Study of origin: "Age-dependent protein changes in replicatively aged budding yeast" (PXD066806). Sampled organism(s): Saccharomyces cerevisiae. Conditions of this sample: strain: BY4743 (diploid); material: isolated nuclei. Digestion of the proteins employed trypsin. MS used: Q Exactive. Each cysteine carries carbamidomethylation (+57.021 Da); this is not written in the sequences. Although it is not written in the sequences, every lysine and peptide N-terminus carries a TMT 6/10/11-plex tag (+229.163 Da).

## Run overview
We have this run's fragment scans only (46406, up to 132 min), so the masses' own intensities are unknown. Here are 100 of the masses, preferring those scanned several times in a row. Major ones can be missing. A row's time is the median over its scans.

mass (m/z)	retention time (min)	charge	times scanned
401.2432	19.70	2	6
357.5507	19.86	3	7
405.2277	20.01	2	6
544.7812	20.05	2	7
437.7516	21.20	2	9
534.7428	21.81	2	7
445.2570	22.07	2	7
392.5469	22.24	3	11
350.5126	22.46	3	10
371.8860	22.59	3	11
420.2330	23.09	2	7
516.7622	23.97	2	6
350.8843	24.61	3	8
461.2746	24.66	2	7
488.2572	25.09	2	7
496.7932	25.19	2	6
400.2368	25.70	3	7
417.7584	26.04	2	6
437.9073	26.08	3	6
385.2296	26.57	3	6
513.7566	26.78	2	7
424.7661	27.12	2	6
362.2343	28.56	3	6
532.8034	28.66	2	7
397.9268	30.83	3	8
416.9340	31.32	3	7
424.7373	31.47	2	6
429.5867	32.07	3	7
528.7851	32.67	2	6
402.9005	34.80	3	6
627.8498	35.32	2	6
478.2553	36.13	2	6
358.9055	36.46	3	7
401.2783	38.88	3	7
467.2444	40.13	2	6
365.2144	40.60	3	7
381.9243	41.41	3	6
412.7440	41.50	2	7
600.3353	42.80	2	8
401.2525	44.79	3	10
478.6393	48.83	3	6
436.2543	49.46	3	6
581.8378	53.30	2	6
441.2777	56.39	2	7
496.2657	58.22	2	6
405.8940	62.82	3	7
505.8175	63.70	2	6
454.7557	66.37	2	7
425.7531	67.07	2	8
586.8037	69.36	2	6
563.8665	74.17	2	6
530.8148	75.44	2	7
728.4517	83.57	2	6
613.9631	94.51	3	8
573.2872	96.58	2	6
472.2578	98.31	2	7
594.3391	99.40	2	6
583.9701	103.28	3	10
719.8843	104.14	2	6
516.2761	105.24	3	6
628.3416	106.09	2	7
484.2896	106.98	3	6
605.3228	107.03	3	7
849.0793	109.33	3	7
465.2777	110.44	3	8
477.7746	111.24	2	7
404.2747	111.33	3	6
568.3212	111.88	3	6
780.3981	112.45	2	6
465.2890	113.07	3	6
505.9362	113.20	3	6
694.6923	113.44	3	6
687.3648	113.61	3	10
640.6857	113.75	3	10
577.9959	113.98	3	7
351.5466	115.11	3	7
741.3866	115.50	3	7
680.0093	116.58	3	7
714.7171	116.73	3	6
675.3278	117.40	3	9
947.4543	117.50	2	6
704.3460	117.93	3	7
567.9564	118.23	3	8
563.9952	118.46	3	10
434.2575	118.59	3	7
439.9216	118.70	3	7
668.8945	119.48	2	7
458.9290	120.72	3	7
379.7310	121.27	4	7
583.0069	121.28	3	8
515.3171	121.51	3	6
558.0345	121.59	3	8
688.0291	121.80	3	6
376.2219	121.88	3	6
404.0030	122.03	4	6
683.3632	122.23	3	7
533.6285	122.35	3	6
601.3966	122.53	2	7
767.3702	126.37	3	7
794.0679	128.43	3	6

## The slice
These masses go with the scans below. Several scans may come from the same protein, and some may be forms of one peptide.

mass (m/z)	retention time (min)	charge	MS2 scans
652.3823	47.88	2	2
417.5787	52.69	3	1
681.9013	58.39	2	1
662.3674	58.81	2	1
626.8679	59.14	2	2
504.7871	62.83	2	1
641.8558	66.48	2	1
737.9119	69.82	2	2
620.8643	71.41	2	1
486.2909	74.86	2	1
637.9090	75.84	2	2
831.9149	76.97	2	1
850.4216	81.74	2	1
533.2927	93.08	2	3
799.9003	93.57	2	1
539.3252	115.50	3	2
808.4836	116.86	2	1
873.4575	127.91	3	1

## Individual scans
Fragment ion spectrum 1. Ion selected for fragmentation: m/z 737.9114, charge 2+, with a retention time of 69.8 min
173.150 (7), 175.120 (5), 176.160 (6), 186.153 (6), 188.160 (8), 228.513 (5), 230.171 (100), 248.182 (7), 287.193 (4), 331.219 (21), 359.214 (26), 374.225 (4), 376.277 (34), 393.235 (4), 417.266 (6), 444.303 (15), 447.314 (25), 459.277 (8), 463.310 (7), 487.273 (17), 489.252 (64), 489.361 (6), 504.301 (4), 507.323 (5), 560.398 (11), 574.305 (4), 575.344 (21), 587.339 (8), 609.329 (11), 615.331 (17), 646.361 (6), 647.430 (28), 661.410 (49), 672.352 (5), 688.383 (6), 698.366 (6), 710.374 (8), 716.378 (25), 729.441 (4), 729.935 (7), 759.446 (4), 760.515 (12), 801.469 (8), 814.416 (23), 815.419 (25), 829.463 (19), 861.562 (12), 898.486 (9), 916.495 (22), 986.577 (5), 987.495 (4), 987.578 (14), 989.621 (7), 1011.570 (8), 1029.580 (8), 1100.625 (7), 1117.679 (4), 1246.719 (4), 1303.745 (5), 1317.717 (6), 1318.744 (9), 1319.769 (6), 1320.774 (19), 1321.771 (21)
Call: GSDPLDPTSK
Confidence in the match: 0.99
From: Elongation factor 2 (EFT1, P32324)
Explained peaks: 376.277 (y1), 463.310 (y2), 661.410 (y4), 986.577 (y7), 287.193 (b1), 374.225 (b2), 489.252 (b3), 814.416 (b6), 230.171 (whole tag)

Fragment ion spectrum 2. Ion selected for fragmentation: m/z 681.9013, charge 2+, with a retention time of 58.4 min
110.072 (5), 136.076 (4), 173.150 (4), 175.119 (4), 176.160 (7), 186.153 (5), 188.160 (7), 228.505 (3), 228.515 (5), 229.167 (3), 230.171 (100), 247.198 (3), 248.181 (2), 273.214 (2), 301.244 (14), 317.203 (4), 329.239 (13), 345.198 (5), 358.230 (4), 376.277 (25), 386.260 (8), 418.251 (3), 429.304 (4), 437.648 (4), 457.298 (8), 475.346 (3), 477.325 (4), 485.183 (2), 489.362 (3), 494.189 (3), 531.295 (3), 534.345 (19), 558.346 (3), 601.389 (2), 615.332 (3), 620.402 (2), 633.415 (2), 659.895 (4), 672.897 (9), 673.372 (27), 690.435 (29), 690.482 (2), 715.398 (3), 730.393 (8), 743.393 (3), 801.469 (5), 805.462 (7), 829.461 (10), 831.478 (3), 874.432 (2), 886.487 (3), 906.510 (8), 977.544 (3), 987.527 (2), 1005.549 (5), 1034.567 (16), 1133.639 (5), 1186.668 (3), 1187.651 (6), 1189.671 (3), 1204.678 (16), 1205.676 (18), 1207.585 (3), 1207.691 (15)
Call: VGATDGVGTK
Confidence in the match: 0.99
From: Bifunctional purine biosynthetic protein ADE5,7 (ADE57, P07244)
Explained peaks: 376.277 (y1), 477.325 (y2), 534.345 (y3), 633.415 (y4), 690.435 (y5), 805.462 (y6), 906.510 (y7), 977.544 (y8), 1034.567 (y9), 329.239 (b1), 386.260 (b2), 457.298 (b3), 558.346 (b4), 673.372 (b5), 730.393 (b6), 829.461 (b7), 886.487 (b8), 987.527 (b9), 301.244 (a1), 429.304 (a3), 801.469 (a7), 672.897 (p-H2O^2), 230.171 (whole tag)

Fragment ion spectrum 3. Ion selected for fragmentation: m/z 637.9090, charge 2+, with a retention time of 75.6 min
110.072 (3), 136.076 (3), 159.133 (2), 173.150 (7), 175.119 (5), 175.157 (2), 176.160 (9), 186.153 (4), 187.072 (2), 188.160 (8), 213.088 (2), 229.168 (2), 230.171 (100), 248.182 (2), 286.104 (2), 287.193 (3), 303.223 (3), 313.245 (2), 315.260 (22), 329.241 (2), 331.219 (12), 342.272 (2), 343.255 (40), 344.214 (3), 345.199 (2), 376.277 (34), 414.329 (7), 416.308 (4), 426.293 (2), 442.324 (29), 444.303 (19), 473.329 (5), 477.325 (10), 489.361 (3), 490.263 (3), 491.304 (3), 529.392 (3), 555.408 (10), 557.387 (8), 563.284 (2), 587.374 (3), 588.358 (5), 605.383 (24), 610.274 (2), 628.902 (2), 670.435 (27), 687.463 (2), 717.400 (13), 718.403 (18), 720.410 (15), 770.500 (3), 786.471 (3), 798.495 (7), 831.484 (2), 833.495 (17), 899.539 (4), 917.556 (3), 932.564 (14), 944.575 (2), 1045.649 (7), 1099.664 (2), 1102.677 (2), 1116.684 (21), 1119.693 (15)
Call: LVIDQTK
Confidence in the match: 0.99
From: Elongation factor 2 (EFT1, P32324)
Explained peaks: 376.277 (y1), 477.325 (y2), 605.383 (y3), 720.410 (y4), 833.495 (y5), 932.564 (y6), 343.255 (b1), 442.324 (b2), 555.408 (b3), 670.435 (b4), 798.495 (b5), 899.539 (b6), 587.374 (y3-H2O), 588.358 (y3-NH3), 315.260 (a1), 414.329 (a2), 770.500 (a5), 628.902 (p-H2O^2), 230.171 (whole tag)

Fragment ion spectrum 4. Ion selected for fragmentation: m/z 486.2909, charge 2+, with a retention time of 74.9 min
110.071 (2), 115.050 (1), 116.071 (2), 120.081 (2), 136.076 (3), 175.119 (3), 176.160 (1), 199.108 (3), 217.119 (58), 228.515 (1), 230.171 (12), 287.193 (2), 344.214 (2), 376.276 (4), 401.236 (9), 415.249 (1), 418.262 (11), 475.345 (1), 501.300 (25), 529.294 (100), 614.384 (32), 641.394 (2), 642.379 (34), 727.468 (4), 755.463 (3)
Call: GGGQIIPT
Confidence in the match: 0.99
From: Elongation factor 2 (EFT1, P32324)
Explained peaks: 217.119 (y2), 287.193 (b1), 344.214 (b2), 401.236 (b3), 529.294 (b4), 642.379 (b5), 755.463 (b6), 199.108 (y2-H2O), 501.300 (a4), 614.384 (a5), 727.468 (a6), 115.050 (internal GG), 230.171 (whole tag)

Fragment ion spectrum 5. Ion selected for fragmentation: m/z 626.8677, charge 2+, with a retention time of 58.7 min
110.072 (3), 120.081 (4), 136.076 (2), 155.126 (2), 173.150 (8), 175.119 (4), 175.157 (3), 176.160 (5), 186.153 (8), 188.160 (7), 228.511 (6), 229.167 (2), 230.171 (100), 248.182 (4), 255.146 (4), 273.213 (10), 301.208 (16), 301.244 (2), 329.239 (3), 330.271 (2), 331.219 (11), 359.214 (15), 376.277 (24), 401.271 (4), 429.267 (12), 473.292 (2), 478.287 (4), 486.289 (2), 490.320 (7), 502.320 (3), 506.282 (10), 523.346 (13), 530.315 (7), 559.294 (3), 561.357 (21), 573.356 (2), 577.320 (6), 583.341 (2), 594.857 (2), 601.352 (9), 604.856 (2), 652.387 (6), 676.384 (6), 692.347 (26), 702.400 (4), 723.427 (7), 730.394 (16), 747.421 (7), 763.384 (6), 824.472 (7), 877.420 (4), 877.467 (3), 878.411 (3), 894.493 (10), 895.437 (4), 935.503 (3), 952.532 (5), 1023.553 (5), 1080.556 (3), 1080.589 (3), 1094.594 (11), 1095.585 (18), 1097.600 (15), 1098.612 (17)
Call: AQTAEFK
Confidence in the match: 0.99
From: Actin-related protein 3 (ARP3, P47117)
Explained peaks: 376.277 (y1), 523.346 (y2), 652.387 (y3), 723.427 (y4), 824.472 (y5), 952.532 (y6), 301.208 (b1), 429.267 (b2), 530.315 (b3), 601.352 (b4), 730.394 (b5), 877.467 (b6), 935.503 (y6-NH3), 583.341 (b4-H2O), 273.213 (a1), 401.271 (a2), 502.320 (a3), 573.356 (a4), 702.400 (a5), 120.081 (imm(F)), 230.171 (whole tag)

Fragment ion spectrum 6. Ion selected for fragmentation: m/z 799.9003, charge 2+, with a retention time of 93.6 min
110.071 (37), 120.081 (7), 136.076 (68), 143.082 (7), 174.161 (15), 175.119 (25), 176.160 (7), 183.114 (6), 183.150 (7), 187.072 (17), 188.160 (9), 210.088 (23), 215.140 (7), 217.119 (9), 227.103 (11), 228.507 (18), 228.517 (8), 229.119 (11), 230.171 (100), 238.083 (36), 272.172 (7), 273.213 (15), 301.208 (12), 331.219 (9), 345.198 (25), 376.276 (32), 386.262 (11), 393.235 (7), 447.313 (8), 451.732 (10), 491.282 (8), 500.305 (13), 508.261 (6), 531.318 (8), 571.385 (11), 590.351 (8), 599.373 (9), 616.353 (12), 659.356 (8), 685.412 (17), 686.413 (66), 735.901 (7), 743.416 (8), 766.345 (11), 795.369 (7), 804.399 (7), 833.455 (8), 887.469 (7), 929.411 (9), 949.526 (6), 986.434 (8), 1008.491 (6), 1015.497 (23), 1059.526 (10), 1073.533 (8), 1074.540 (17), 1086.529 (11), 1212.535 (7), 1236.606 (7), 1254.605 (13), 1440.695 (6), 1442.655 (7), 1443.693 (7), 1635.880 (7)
Call: DYEEYGPEIVR
Confidence in the match: 0.99
From: Actin-related protein 3 (ARP3, P47117)
Explained peaks: 175.119 (y1), 833.455 (y7), 1254.605 (y10), 345.198 (b1), 508.261 (b2), 766.345 (b4), 929.411 (b5), 986.434 (b6), 1212.535 (b8), 1073.533 (y9-H2O), 136.076 (imm(Y)), 230.171 (whole tag)

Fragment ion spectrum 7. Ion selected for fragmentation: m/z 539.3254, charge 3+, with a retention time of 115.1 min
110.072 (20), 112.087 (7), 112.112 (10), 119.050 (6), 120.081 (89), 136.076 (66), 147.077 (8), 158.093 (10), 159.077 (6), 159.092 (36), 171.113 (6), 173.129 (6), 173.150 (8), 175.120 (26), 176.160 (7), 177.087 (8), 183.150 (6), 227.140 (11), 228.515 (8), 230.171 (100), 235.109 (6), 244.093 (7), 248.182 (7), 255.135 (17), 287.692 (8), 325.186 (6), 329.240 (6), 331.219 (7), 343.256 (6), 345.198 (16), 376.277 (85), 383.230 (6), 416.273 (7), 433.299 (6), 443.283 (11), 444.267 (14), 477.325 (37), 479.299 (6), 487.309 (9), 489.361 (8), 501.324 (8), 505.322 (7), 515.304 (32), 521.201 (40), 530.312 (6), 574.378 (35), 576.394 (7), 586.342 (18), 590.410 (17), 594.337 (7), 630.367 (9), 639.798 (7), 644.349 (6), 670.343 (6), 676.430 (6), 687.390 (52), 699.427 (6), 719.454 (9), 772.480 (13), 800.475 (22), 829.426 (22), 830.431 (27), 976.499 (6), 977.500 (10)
Call: TLGEGILEPTK
Confidence in the match: 0.99
From: Bifunctional purine biosynthetic protein ADE5,7 (ADE57, P07244)
Explained peaks: 376.277 (y1), 477.325 (y2), 574.378 (y3), 287.692 (y3^2), 331.219 (b1), 501.324 (b3), 630.367 (b4), 687.390 (b5), 800.475 (b6), 772.480 (a6), 244.093 (internal GEG), 230.171 (whole tag)

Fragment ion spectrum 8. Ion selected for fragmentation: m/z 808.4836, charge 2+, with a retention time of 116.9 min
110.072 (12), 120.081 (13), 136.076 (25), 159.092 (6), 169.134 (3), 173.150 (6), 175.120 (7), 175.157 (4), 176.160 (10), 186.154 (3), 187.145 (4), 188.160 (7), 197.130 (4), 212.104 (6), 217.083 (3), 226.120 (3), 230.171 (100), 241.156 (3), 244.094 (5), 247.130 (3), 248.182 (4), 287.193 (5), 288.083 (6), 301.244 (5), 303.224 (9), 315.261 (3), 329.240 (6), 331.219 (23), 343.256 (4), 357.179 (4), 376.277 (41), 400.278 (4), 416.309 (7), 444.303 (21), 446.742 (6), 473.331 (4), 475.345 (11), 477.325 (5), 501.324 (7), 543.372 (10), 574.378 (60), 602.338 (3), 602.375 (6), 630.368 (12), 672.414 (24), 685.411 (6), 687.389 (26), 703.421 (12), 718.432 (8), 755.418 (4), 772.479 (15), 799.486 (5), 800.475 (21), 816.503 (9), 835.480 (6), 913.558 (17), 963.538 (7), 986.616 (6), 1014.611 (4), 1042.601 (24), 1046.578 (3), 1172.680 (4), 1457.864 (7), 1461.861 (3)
The same neutral mass as scan 7, in a different charge state, but 2 min later. The peaks in common include scan 7's b1, b3, b4, b5, b6, y1, y2 and y3.
Call: TLGEGILEPTK
Confidence in the match: 0.99
From: Bifunctional purine biosynthetic protein ADE5,7 (ADE57, P07244)
Explained peaks: 376.277 (y1), 477.325 (y2), 574.378 (y3), 703.421 (y4), 816.503 (y5), 986.616 (y7), 1172.680 (y9), 331.219 (b1), 444.303 (b2), 501.324 (b3), 630.368 (b4), 687.389 (b5), 800.475 (b6), 913.558 (b7), 1042.601 (b8), 685.411 (y4-H2O), 303.224 (a1), 416.309 (a2), 473.331 (a3), 602.375 (a4), 772.479 (a6), 1014.611 (a8), 799.486 (p-H2O^2), 244.094 (internal GEG), 357.179 (internal LGEG), 230.171 (whole tag)

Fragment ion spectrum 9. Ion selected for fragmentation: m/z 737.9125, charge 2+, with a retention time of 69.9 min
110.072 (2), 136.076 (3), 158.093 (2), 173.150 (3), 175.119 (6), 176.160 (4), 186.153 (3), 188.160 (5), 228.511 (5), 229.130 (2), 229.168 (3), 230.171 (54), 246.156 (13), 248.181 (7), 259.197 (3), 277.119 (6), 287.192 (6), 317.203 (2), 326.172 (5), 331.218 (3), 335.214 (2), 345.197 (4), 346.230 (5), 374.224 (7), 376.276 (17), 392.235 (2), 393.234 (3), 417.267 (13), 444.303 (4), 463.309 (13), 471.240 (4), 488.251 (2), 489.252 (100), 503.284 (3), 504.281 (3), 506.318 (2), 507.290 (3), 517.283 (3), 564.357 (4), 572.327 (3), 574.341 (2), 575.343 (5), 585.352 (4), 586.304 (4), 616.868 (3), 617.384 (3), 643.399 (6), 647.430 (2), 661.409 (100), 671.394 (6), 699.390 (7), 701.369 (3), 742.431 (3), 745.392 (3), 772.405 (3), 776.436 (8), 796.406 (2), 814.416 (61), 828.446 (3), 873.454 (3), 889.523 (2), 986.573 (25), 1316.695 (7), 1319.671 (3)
Same precursor as scan 1 and at about the same time. The peaks in common include that scan's b1, b2, b3, b6, y1, y2, y4 and y7.
Call: GSDPLDPTSK
Confidence in the match: 0.99
From: Elongation factor 2 (EFT1, P32324)
Explained peaks: 376.276 (y1), 463.309 (y2), 564.357 (y3), 661.409 (y4), 776.436 (y5), 889.523 (y6), 986.573 (y7), 287.192 (b1), 374.224 (b2), 489.252 (b3), 586.304 (b4), 699.390 (b5), 814.416 (b6), 643.399 (y4-H2O), 471.240 (b3-H2O), 796.406 (b6-H2O), 259.197 (a1), 346.230 (a2), 671.394 (a5), 326.172 (internal DPL), 230.171 (whole tag)

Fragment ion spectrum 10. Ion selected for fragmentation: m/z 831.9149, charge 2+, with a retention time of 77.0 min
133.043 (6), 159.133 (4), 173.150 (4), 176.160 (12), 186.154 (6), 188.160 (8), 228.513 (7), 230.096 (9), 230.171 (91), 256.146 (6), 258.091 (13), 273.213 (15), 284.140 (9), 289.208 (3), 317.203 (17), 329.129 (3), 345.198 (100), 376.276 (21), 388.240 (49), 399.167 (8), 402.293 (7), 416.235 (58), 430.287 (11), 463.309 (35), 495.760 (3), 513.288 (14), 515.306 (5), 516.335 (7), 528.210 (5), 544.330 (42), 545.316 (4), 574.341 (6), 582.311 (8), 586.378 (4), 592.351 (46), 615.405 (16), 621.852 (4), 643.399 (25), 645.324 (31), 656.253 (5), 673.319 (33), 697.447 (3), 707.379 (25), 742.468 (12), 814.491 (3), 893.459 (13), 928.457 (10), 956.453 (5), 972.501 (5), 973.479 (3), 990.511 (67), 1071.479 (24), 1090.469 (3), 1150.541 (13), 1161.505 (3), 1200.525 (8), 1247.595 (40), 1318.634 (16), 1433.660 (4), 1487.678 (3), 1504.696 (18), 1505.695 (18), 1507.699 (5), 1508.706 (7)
Call: DAPCPWDESK
Confidence in the match: 0.99
From: Bifunctional purine biosynthetic protein ADE5,7 (ADE57, P07244)
Explained peaks: 376.276 (y1), 463.309 (y2), 592.351 (y3), 707.379 (y4), 893.459 (y5), 990.511 (y6), 495.760 (y6^2), 1150.541 (y7), 1247.595 (y8), 1318.634 (y9), 345.198 (b1), 416.235 (b2), 513.288 (b3), 673.319 (b4), 956.453 (b6), 1071.479 (b7), 1200.525 (b8), 574.341 (y3-H2O), 972.501 (y6-H2O), 973.479 (y6-NH3), 317.203 (a1), 388.240 (a2), 645.324 (a4), 928.457 (a6), 230.096 (internal PC-CO), 256.146 (internal PW-CO), 258.091 (internal PC), 284.140 (internal PW), 329.129 (internal APC), 399.167 (internal PWD), 528.210 (internal PWDE), 656.253 (internal PCPWD), 133.043 (imm(C(cam))), 230.171 (whole tag)

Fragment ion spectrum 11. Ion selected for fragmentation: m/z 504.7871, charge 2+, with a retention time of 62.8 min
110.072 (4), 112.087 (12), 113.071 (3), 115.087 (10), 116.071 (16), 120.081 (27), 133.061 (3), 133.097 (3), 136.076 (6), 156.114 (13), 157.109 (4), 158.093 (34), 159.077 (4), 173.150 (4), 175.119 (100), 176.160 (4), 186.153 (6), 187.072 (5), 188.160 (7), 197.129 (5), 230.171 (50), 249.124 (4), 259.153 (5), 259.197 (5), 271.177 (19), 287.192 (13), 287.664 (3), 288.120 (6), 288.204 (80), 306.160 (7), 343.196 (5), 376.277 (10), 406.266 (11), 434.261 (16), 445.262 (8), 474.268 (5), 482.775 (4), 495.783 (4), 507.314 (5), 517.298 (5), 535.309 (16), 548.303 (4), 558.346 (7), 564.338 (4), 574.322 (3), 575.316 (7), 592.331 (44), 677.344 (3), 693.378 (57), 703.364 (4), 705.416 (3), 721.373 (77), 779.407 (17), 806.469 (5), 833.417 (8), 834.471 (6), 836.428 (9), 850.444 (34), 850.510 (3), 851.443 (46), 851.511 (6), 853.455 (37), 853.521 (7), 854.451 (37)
Call: GFTGELR
Confidence in the match: 0.99
From: Elongation factor 2 (EFT1, P32324)
Explained peaks: 175.119 (y1), 288.204 (y2), 474.268 (y4), 575.316 (y5), 287.192 (b1), 434.261 (b2), 535.309 (b3), 592.331 (b4), 721.373 (b5), 157.109 (y1-H2O), 158.093 (y1-NH3), 271.177 (y2-NH3), 517.298 (b3-H2O), 574.322 (b4-H2O), 703.364 (b5-H2O), 259.197 (a1), 406.266 (a2), 507.314 (a3), 564.338 (a4), 693.378 (a5), 495.783 (p-H2O^2), 159.077 (internal TG), 187.072 (internal GE), 249.124 (internal FT), 288.120 (internal TGE), 112.087 (imm(R-NH3)), 120.081 (imm(F)), 230.171 (whole tag)

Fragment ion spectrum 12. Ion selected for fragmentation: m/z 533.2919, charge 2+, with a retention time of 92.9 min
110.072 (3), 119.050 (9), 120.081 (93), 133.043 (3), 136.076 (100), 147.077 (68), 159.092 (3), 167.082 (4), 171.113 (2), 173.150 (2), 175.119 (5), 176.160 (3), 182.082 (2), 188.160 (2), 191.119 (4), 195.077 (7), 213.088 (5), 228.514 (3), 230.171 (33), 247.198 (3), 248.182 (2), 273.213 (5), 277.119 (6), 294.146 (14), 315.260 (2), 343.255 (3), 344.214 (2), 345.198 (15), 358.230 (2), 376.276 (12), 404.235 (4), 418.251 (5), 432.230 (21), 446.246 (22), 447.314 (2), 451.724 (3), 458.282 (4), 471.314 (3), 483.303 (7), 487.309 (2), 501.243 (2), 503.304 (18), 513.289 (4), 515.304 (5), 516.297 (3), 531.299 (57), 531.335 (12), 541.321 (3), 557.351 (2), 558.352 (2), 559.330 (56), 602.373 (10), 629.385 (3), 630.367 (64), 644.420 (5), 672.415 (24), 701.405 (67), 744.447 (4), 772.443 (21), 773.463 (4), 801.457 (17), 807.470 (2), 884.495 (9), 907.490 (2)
Call: DSVVAAFQ
Confidence in the match: 0.99
From: Elongation factor 2 (EFT1, P32324)
Explained peaks: 147.077 (y1), 294.146 (y2), 345.198 (b1), 432.230 (b2), 531.299 (b3), 630.367 (b4), 701.405 (b5), 772.443 (b6), 277.119 (y2-NH3), 513.289 (b3-H2O), 404.235 (a2), 503.304 (a3), 602.373 (a4), 744.447 (a6), 171.113 (internal VA), 120.081 (imm(F)), 230.171 (whole tag)

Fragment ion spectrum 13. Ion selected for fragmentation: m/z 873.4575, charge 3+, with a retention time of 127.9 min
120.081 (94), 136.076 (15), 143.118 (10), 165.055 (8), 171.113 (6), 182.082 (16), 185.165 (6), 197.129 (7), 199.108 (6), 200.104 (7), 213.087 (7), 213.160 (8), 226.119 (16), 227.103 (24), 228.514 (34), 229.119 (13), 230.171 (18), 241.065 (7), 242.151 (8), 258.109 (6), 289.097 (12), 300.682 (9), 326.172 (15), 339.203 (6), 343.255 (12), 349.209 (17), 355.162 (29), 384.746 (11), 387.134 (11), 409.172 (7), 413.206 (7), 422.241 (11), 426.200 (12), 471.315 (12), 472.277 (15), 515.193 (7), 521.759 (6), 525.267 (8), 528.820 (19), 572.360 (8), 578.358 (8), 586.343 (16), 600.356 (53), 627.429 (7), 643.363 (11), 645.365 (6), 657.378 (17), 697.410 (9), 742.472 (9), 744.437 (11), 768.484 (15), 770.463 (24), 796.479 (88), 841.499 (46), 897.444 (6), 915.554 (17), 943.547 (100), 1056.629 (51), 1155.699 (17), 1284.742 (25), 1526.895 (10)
Call: IQEPVFLVEIQCPEQAVGGIY
Confidence in the match: 0.99
From: Elongation factor 2 (EFT1, P32324)
Explained peaks: 182.082 (y1), 343.255 (b1), 471.315 (b2), 600.356 (b3), 697.410 (b4), 796.479 (b5), 943.547 (b6), 1056.629 (b7), 1155.699 (b8), 1284.742 (b9), 572.360 (a3), 768.484 (a5), 915.554 (a6), 143.118 (internal AV-CO), 171.113 (internal AV), 185.165 (internal LV-CO), 197.129 (internal PV), 199.108 (internal EP-CO), 200.104 (internal QA), 213.160 (internal LV), 227.103 (internal EP), 229.119 (internal VE), 242.151 (internal IQ), 258.109 (internal QE), 289.097 (internal QC), 326.172 (internal EPV), 355.162 (internal QEP), 387.134 (internal CPE), 426.200 (internal PEQA), 515.193 (internal QCPE), 525.267 (internal PEQAV), 120.081 (imm(F)), 136.076 (imm(Y)), 230.171 (whole tag)

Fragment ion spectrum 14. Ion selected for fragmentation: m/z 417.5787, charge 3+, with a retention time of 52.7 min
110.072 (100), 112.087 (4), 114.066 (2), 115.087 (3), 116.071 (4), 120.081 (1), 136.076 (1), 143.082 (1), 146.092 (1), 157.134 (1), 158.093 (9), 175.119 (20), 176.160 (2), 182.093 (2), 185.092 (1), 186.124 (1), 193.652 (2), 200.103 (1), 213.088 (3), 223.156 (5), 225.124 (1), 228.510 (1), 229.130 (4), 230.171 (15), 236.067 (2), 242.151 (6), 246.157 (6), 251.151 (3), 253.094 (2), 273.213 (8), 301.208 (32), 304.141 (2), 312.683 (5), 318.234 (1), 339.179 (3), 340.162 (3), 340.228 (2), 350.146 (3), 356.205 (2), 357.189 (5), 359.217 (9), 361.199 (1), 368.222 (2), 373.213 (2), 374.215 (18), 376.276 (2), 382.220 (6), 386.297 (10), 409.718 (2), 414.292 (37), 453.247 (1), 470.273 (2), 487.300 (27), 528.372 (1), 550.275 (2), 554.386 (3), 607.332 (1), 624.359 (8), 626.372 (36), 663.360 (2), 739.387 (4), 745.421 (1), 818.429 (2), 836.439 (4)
Call: AIPDHLQAR at M+1
Confidence in the match: 0.99
From: Bifunctional purine biosynthetic protein ADE5,7 (ADE57, P07244)
Explained peaks: 175.119 (y1), 246.157 (y2), 374.215 (y3), 487.300 (y4), 624.359 (y5), 312.683 (y5^2), 739.387 (y6), 836.439 (y7), 301.208 (b1), 414.292 (b2), 626.372 (b4), 382.220 (b5^2), 158.093 (y1-NH3), 229.130 (y2-NH3), 356.205 (y3-H2O), 357.189 (y3-NH3), 470.273 (y4-NH3), 607.332 (y5-NH3), 818.429 (y7-H2O), 409.718 (y7-H2O^2), 745.421 (b5-H2O), 373.213 (b5-H2O^2), 273.213 (a1), 386.297 (a2), 185.092 (internal PD-CO), 200.103 (internal QA), 213.088 (internal PD), 223.156 (internal HL-CO), 242.151 (internal LQ), 251.151 (internal HL), 253.094 (internal DH), 350.146 (internal PDH), 110.072 (imm(H)), 112.087 (imm(R-NH3)), 230.171 (whole tag)

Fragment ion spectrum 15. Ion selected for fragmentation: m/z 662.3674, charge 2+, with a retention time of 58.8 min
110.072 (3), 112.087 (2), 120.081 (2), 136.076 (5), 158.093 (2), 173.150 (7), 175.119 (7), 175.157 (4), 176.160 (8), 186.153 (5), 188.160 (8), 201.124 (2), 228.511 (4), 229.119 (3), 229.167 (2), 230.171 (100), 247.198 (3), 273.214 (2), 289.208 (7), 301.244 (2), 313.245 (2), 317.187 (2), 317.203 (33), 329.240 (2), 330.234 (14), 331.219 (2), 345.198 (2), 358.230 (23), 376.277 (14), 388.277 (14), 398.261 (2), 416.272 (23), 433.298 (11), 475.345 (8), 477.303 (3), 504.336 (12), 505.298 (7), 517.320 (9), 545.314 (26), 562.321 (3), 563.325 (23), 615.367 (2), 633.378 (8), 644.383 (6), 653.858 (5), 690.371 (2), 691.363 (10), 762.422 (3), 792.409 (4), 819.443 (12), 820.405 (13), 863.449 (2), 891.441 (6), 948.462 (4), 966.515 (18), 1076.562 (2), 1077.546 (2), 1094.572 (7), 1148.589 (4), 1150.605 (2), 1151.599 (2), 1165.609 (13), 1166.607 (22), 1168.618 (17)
Call: QFGEEAGK
Confidence in the match: 0.99
From: Bifunctional purine biosynthetic protein ADE5,7 (ADE57, P07244)
Explained peaks: 376.277 (y1), 433.298 (y2), 504.336 (y3), 633.378 (y4), 762.422 (y5), 819.443 (y6), 966.515 (y7), 358.230 (b1), 505.298 (b2), 562.321 (b3), 691.363 (b4), 820.405 (b5), 891.441 (b6), 948.462 (b7), 416.272 (y2-NH3), 615.367 (y4-H2O), 330.234 (a1), 477.303 (a2), 792.409 (a5), 863.449 (a6), 653.858 (p-NH3^2), 120.081 (imm(F)), 230.171 (whole tag)

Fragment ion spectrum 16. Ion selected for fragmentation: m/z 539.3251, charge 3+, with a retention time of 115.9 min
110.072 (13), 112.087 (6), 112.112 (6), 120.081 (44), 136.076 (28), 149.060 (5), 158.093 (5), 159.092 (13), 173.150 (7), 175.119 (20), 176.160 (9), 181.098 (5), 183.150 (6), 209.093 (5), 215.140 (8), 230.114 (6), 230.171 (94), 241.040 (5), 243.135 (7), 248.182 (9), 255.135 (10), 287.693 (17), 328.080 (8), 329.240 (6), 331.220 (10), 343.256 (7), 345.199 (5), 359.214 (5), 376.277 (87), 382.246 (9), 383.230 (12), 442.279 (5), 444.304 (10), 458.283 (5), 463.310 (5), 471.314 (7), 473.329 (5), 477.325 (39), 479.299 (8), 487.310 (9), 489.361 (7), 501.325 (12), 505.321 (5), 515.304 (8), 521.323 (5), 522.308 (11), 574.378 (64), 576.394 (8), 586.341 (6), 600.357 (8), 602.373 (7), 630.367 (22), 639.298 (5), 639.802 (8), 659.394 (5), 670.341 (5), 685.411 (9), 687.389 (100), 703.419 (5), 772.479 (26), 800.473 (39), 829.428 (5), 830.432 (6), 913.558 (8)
The same neutral mass as scan 8, at another charge. Shared peaks include that scan's b4, b5, b6, b7, y1, y2, y3 and y4.
Call: TLGEGILEPTK
Confidence in the match: 0.99
From: Bifunctional purine biosynthetic protein ADE5,7 (ADE57, P07244)
Explained peaks: 376.277 (y1), 477.325 (y2), 574.378 (y3), 287.693 (y3^2), 703.419 (y4), 331.220 (b1), 444.304 (b2), 501.325 (b3), 630.367 (b4), 687.389 (b5), 800.473 (b6), 913.558 (b7), 685.411 (y4-H2O), 473.329 (a3), 602.373 (a4), 659.394 (a5), 772.479 (a6), 215.140 (internal LE-CO), 243.135 (internal LE), 230.171 (whole tag)

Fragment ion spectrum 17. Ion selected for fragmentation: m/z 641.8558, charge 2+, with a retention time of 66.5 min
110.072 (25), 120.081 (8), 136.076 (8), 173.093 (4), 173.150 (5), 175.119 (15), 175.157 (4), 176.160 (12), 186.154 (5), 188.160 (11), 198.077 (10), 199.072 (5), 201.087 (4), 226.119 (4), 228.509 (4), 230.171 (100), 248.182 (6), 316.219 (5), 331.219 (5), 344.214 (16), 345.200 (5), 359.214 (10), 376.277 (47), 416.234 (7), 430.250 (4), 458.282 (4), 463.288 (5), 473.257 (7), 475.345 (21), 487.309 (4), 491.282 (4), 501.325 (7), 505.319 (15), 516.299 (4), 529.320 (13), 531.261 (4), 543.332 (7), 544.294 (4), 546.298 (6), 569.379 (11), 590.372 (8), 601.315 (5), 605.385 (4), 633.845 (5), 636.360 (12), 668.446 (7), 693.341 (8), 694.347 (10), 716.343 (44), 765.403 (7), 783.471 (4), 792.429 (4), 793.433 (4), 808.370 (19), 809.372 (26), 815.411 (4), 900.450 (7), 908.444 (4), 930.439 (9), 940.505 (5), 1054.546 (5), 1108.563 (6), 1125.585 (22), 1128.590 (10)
Call: NFSDDVK
Confidence in the match: 0.99
From: Methylenetetrahydrofolate dehydrogenase [NAD(+)] (MTD1, Q02046)
Explained peaks: 376.277 (y1), 475.345 (y2), 590.372 (y3), 792.429 (y5), 344.214 (b1), 491.282 (b2), 693.341 (b4), 808.370 (b5), 316.219 (a1), 463.288 (a2), 120.081 (imm(F)), 230.171 (whole tag)

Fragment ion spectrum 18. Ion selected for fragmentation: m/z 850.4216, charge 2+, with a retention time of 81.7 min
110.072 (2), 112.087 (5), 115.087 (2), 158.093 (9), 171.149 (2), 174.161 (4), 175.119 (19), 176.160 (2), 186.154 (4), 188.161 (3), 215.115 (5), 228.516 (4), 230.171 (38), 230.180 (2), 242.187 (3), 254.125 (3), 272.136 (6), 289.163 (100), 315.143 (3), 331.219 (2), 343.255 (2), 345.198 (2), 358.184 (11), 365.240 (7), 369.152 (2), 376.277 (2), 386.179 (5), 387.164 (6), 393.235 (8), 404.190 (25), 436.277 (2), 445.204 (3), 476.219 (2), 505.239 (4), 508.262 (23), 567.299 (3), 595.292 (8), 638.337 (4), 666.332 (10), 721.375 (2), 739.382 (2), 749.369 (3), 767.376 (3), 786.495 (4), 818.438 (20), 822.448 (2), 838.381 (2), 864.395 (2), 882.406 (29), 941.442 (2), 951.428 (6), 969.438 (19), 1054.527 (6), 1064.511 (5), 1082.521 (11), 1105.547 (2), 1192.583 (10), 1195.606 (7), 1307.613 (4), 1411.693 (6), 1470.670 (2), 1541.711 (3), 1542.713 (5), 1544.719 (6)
Call: YDSATDSLLTN(+0.98)GGR
Confidence in the match: 0.99
From: Bifunctional purine biosynthetic protein ADE5,7 (ADE57, P07244)
Explained peaks: 175.119 (y1), 289.163 (y3), 404.190 (y4), 505.239 (y5), 818.438 (y8), 1105.547 (y11), 1192.583 (y12), 1307.613 (y13), 393.235 (b1), 508.262 (b2), 595.292 (b3), 666.332 (b4), 767.376 (b5), 882.406 (b6), 969.438 (b7), 1082.521 (b8), 1195.606 (b9), 1411.693 (b11), 158.093 (y1-NH3), 215.115 (y2-NH3), 272.136 (y3-NH3), 386.179 (y4-H2O), 387.164 (y4-NH3), 749.369 (b5-H2O), 864.395 (b6-H2O), 951.428 (b7-H2O), 1064.511 (b8-H2O), 365.240 (a1), 567.299 (a3), 638.337 (a4), 739.382 (a5), 941.442 (a7), 1054.527 (a8), 112.087 (imm(R-NH3)), 230.171 (whole tag)

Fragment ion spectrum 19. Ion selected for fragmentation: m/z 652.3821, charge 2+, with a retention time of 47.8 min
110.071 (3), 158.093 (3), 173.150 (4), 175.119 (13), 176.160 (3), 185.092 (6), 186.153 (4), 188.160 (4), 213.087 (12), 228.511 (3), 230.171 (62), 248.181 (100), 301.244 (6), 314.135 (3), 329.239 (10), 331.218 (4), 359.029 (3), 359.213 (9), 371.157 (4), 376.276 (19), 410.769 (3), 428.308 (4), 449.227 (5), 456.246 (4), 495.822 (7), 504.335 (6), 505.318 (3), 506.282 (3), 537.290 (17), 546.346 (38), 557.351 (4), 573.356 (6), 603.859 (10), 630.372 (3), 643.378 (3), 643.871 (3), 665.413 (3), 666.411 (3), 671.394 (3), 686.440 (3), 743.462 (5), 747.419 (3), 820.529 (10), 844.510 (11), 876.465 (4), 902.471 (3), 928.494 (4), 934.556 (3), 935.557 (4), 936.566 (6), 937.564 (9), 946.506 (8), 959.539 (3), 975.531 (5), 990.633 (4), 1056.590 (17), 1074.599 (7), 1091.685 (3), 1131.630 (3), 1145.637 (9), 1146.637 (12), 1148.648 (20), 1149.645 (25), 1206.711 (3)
Call: VVENQEK
Confidence in the match: 0.80
From: Actin-related protein 3 (ARP3, P47117), if the peptide is right
Explained peaks: 376.276 (y1), 505.318 (y2), 747.419 (y4), 876.465 (y5), 975.531 (y6), 329.239 (b1), 428.308 (b2), 557.351 (b3), 671.394 (b4), 928.494 (b6), 301.244 (a1), 643.378 (p-H2O^2), 643.871 (p-NH3^2), 230.171 (whole tag)

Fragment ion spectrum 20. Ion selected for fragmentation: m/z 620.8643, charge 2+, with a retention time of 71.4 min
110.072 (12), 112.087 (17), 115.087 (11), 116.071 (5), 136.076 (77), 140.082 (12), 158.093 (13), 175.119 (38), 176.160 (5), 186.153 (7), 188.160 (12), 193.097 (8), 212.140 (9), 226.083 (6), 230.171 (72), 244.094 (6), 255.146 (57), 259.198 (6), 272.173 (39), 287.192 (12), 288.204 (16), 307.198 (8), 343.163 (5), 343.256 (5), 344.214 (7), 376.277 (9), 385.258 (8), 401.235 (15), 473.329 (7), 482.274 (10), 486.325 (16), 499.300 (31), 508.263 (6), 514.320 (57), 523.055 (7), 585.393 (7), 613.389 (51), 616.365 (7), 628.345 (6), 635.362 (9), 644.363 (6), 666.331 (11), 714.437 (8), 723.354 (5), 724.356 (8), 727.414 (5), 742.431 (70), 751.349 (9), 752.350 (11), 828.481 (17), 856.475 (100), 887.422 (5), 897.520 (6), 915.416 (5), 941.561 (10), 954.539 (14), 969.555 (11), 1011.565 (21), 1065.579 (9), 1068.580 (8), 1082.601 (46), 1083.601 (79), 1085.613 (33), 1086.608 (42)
Call: GGGLVENIPR
Confidence in the match: 0.99
From: Bifunctional purine biosynthetic protein ADE5,7 (ADE57, P07244)
Explained peaks: 175.119 (y1), 272.173 (y2), 385.258 (y3), 499.300 (y4), 628.345 (y5), 727.414 (y6), 897.520 (y8), 954.539 (y9), 287.192 (b1), 344.214 (b2), 401.235 (b3), 514.320 (b4), 613.389 (b5), 742.431 (b6), 856.475 (b7), 969.555 (b8), 158.093 (y1-NH3), 255.146 (y2-NH3), 482.274 (y4-NH3), 259.198 (a1), 486.325 (a4), 585.393 (a5), 714.437 (a6), 828.481 (a7), 941.561 (a8), 226.083 (internal EN-H2O), 244.094 (internal EN), 343.163 (internal VEN), 112.087 (imm(R-NH3)), 230.171 (whole tag)

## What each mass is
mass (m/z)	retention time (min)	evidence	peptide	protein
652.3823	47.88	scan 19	VVENQEK (uncertain)	ARP3, if the peptide is right
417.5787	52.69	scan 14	AIPDHLQAR at M+1	ADE57
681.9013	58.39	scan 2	VGATDGVGTK	ADE57
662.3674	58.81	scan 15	QFGEEAGK	ADE57
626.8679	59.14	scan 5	AQTAEFK	ARP3
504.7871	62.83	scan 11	GFTGELR	EFT1
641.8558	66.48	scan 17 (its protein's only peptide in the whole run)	NFSDDVK	MTD1 (rests on one peptide)
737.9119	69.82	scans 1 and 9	GSDPLDPTSK	EFT1
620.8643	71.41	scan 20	GGGLVENIPR	ADE57
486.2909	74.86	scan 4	GGGQIIPT	EFT1
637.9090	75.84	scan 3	LVIDQTK	EFT1
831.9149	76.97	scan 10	DAPCPWDESK	ADE57
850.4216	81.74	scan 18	YDSATDSLLTN(+0.98)GGR	ADE57
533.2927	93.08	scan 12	DSVVAAFQ	EFT1
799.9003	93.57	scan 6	DYEEYGPEIVR	ARP3
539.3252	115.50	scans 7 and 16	TLGEGILEPTK	ADE57
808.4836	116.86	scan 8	TLGEGILEPTK	ADE57
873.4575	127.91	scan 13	IQEPVFLVEIQCPEQAVGGIY	EFT1

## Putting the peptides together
- Scans 1, 3, 4, 9, 11, 12 and 13: 6 peptides of Elongation factor 2 (EFT1, P32324). These scans cover residues 645-651, 661-668, 701-708, 724-744, 779-785 and 805-814 of its 842 residues.
- Scans 2, 7, 8, 10, 14, 15, 16, 18 and 20: 7 peptides of Bifunctional purine biosynthetic protein ADE5,7 (ADE57, P07244). These scans cover residues 182-189, 386-399, 508-517, 657-677 and 700-718 of its 802 residues.
- Scans 5 and 6: 2 peptides of Actin-related protein 3 (ARP3, P47117). These scans cover residues 417-423 and 431-441 of its 449 residues. Scan 19 may belong here too.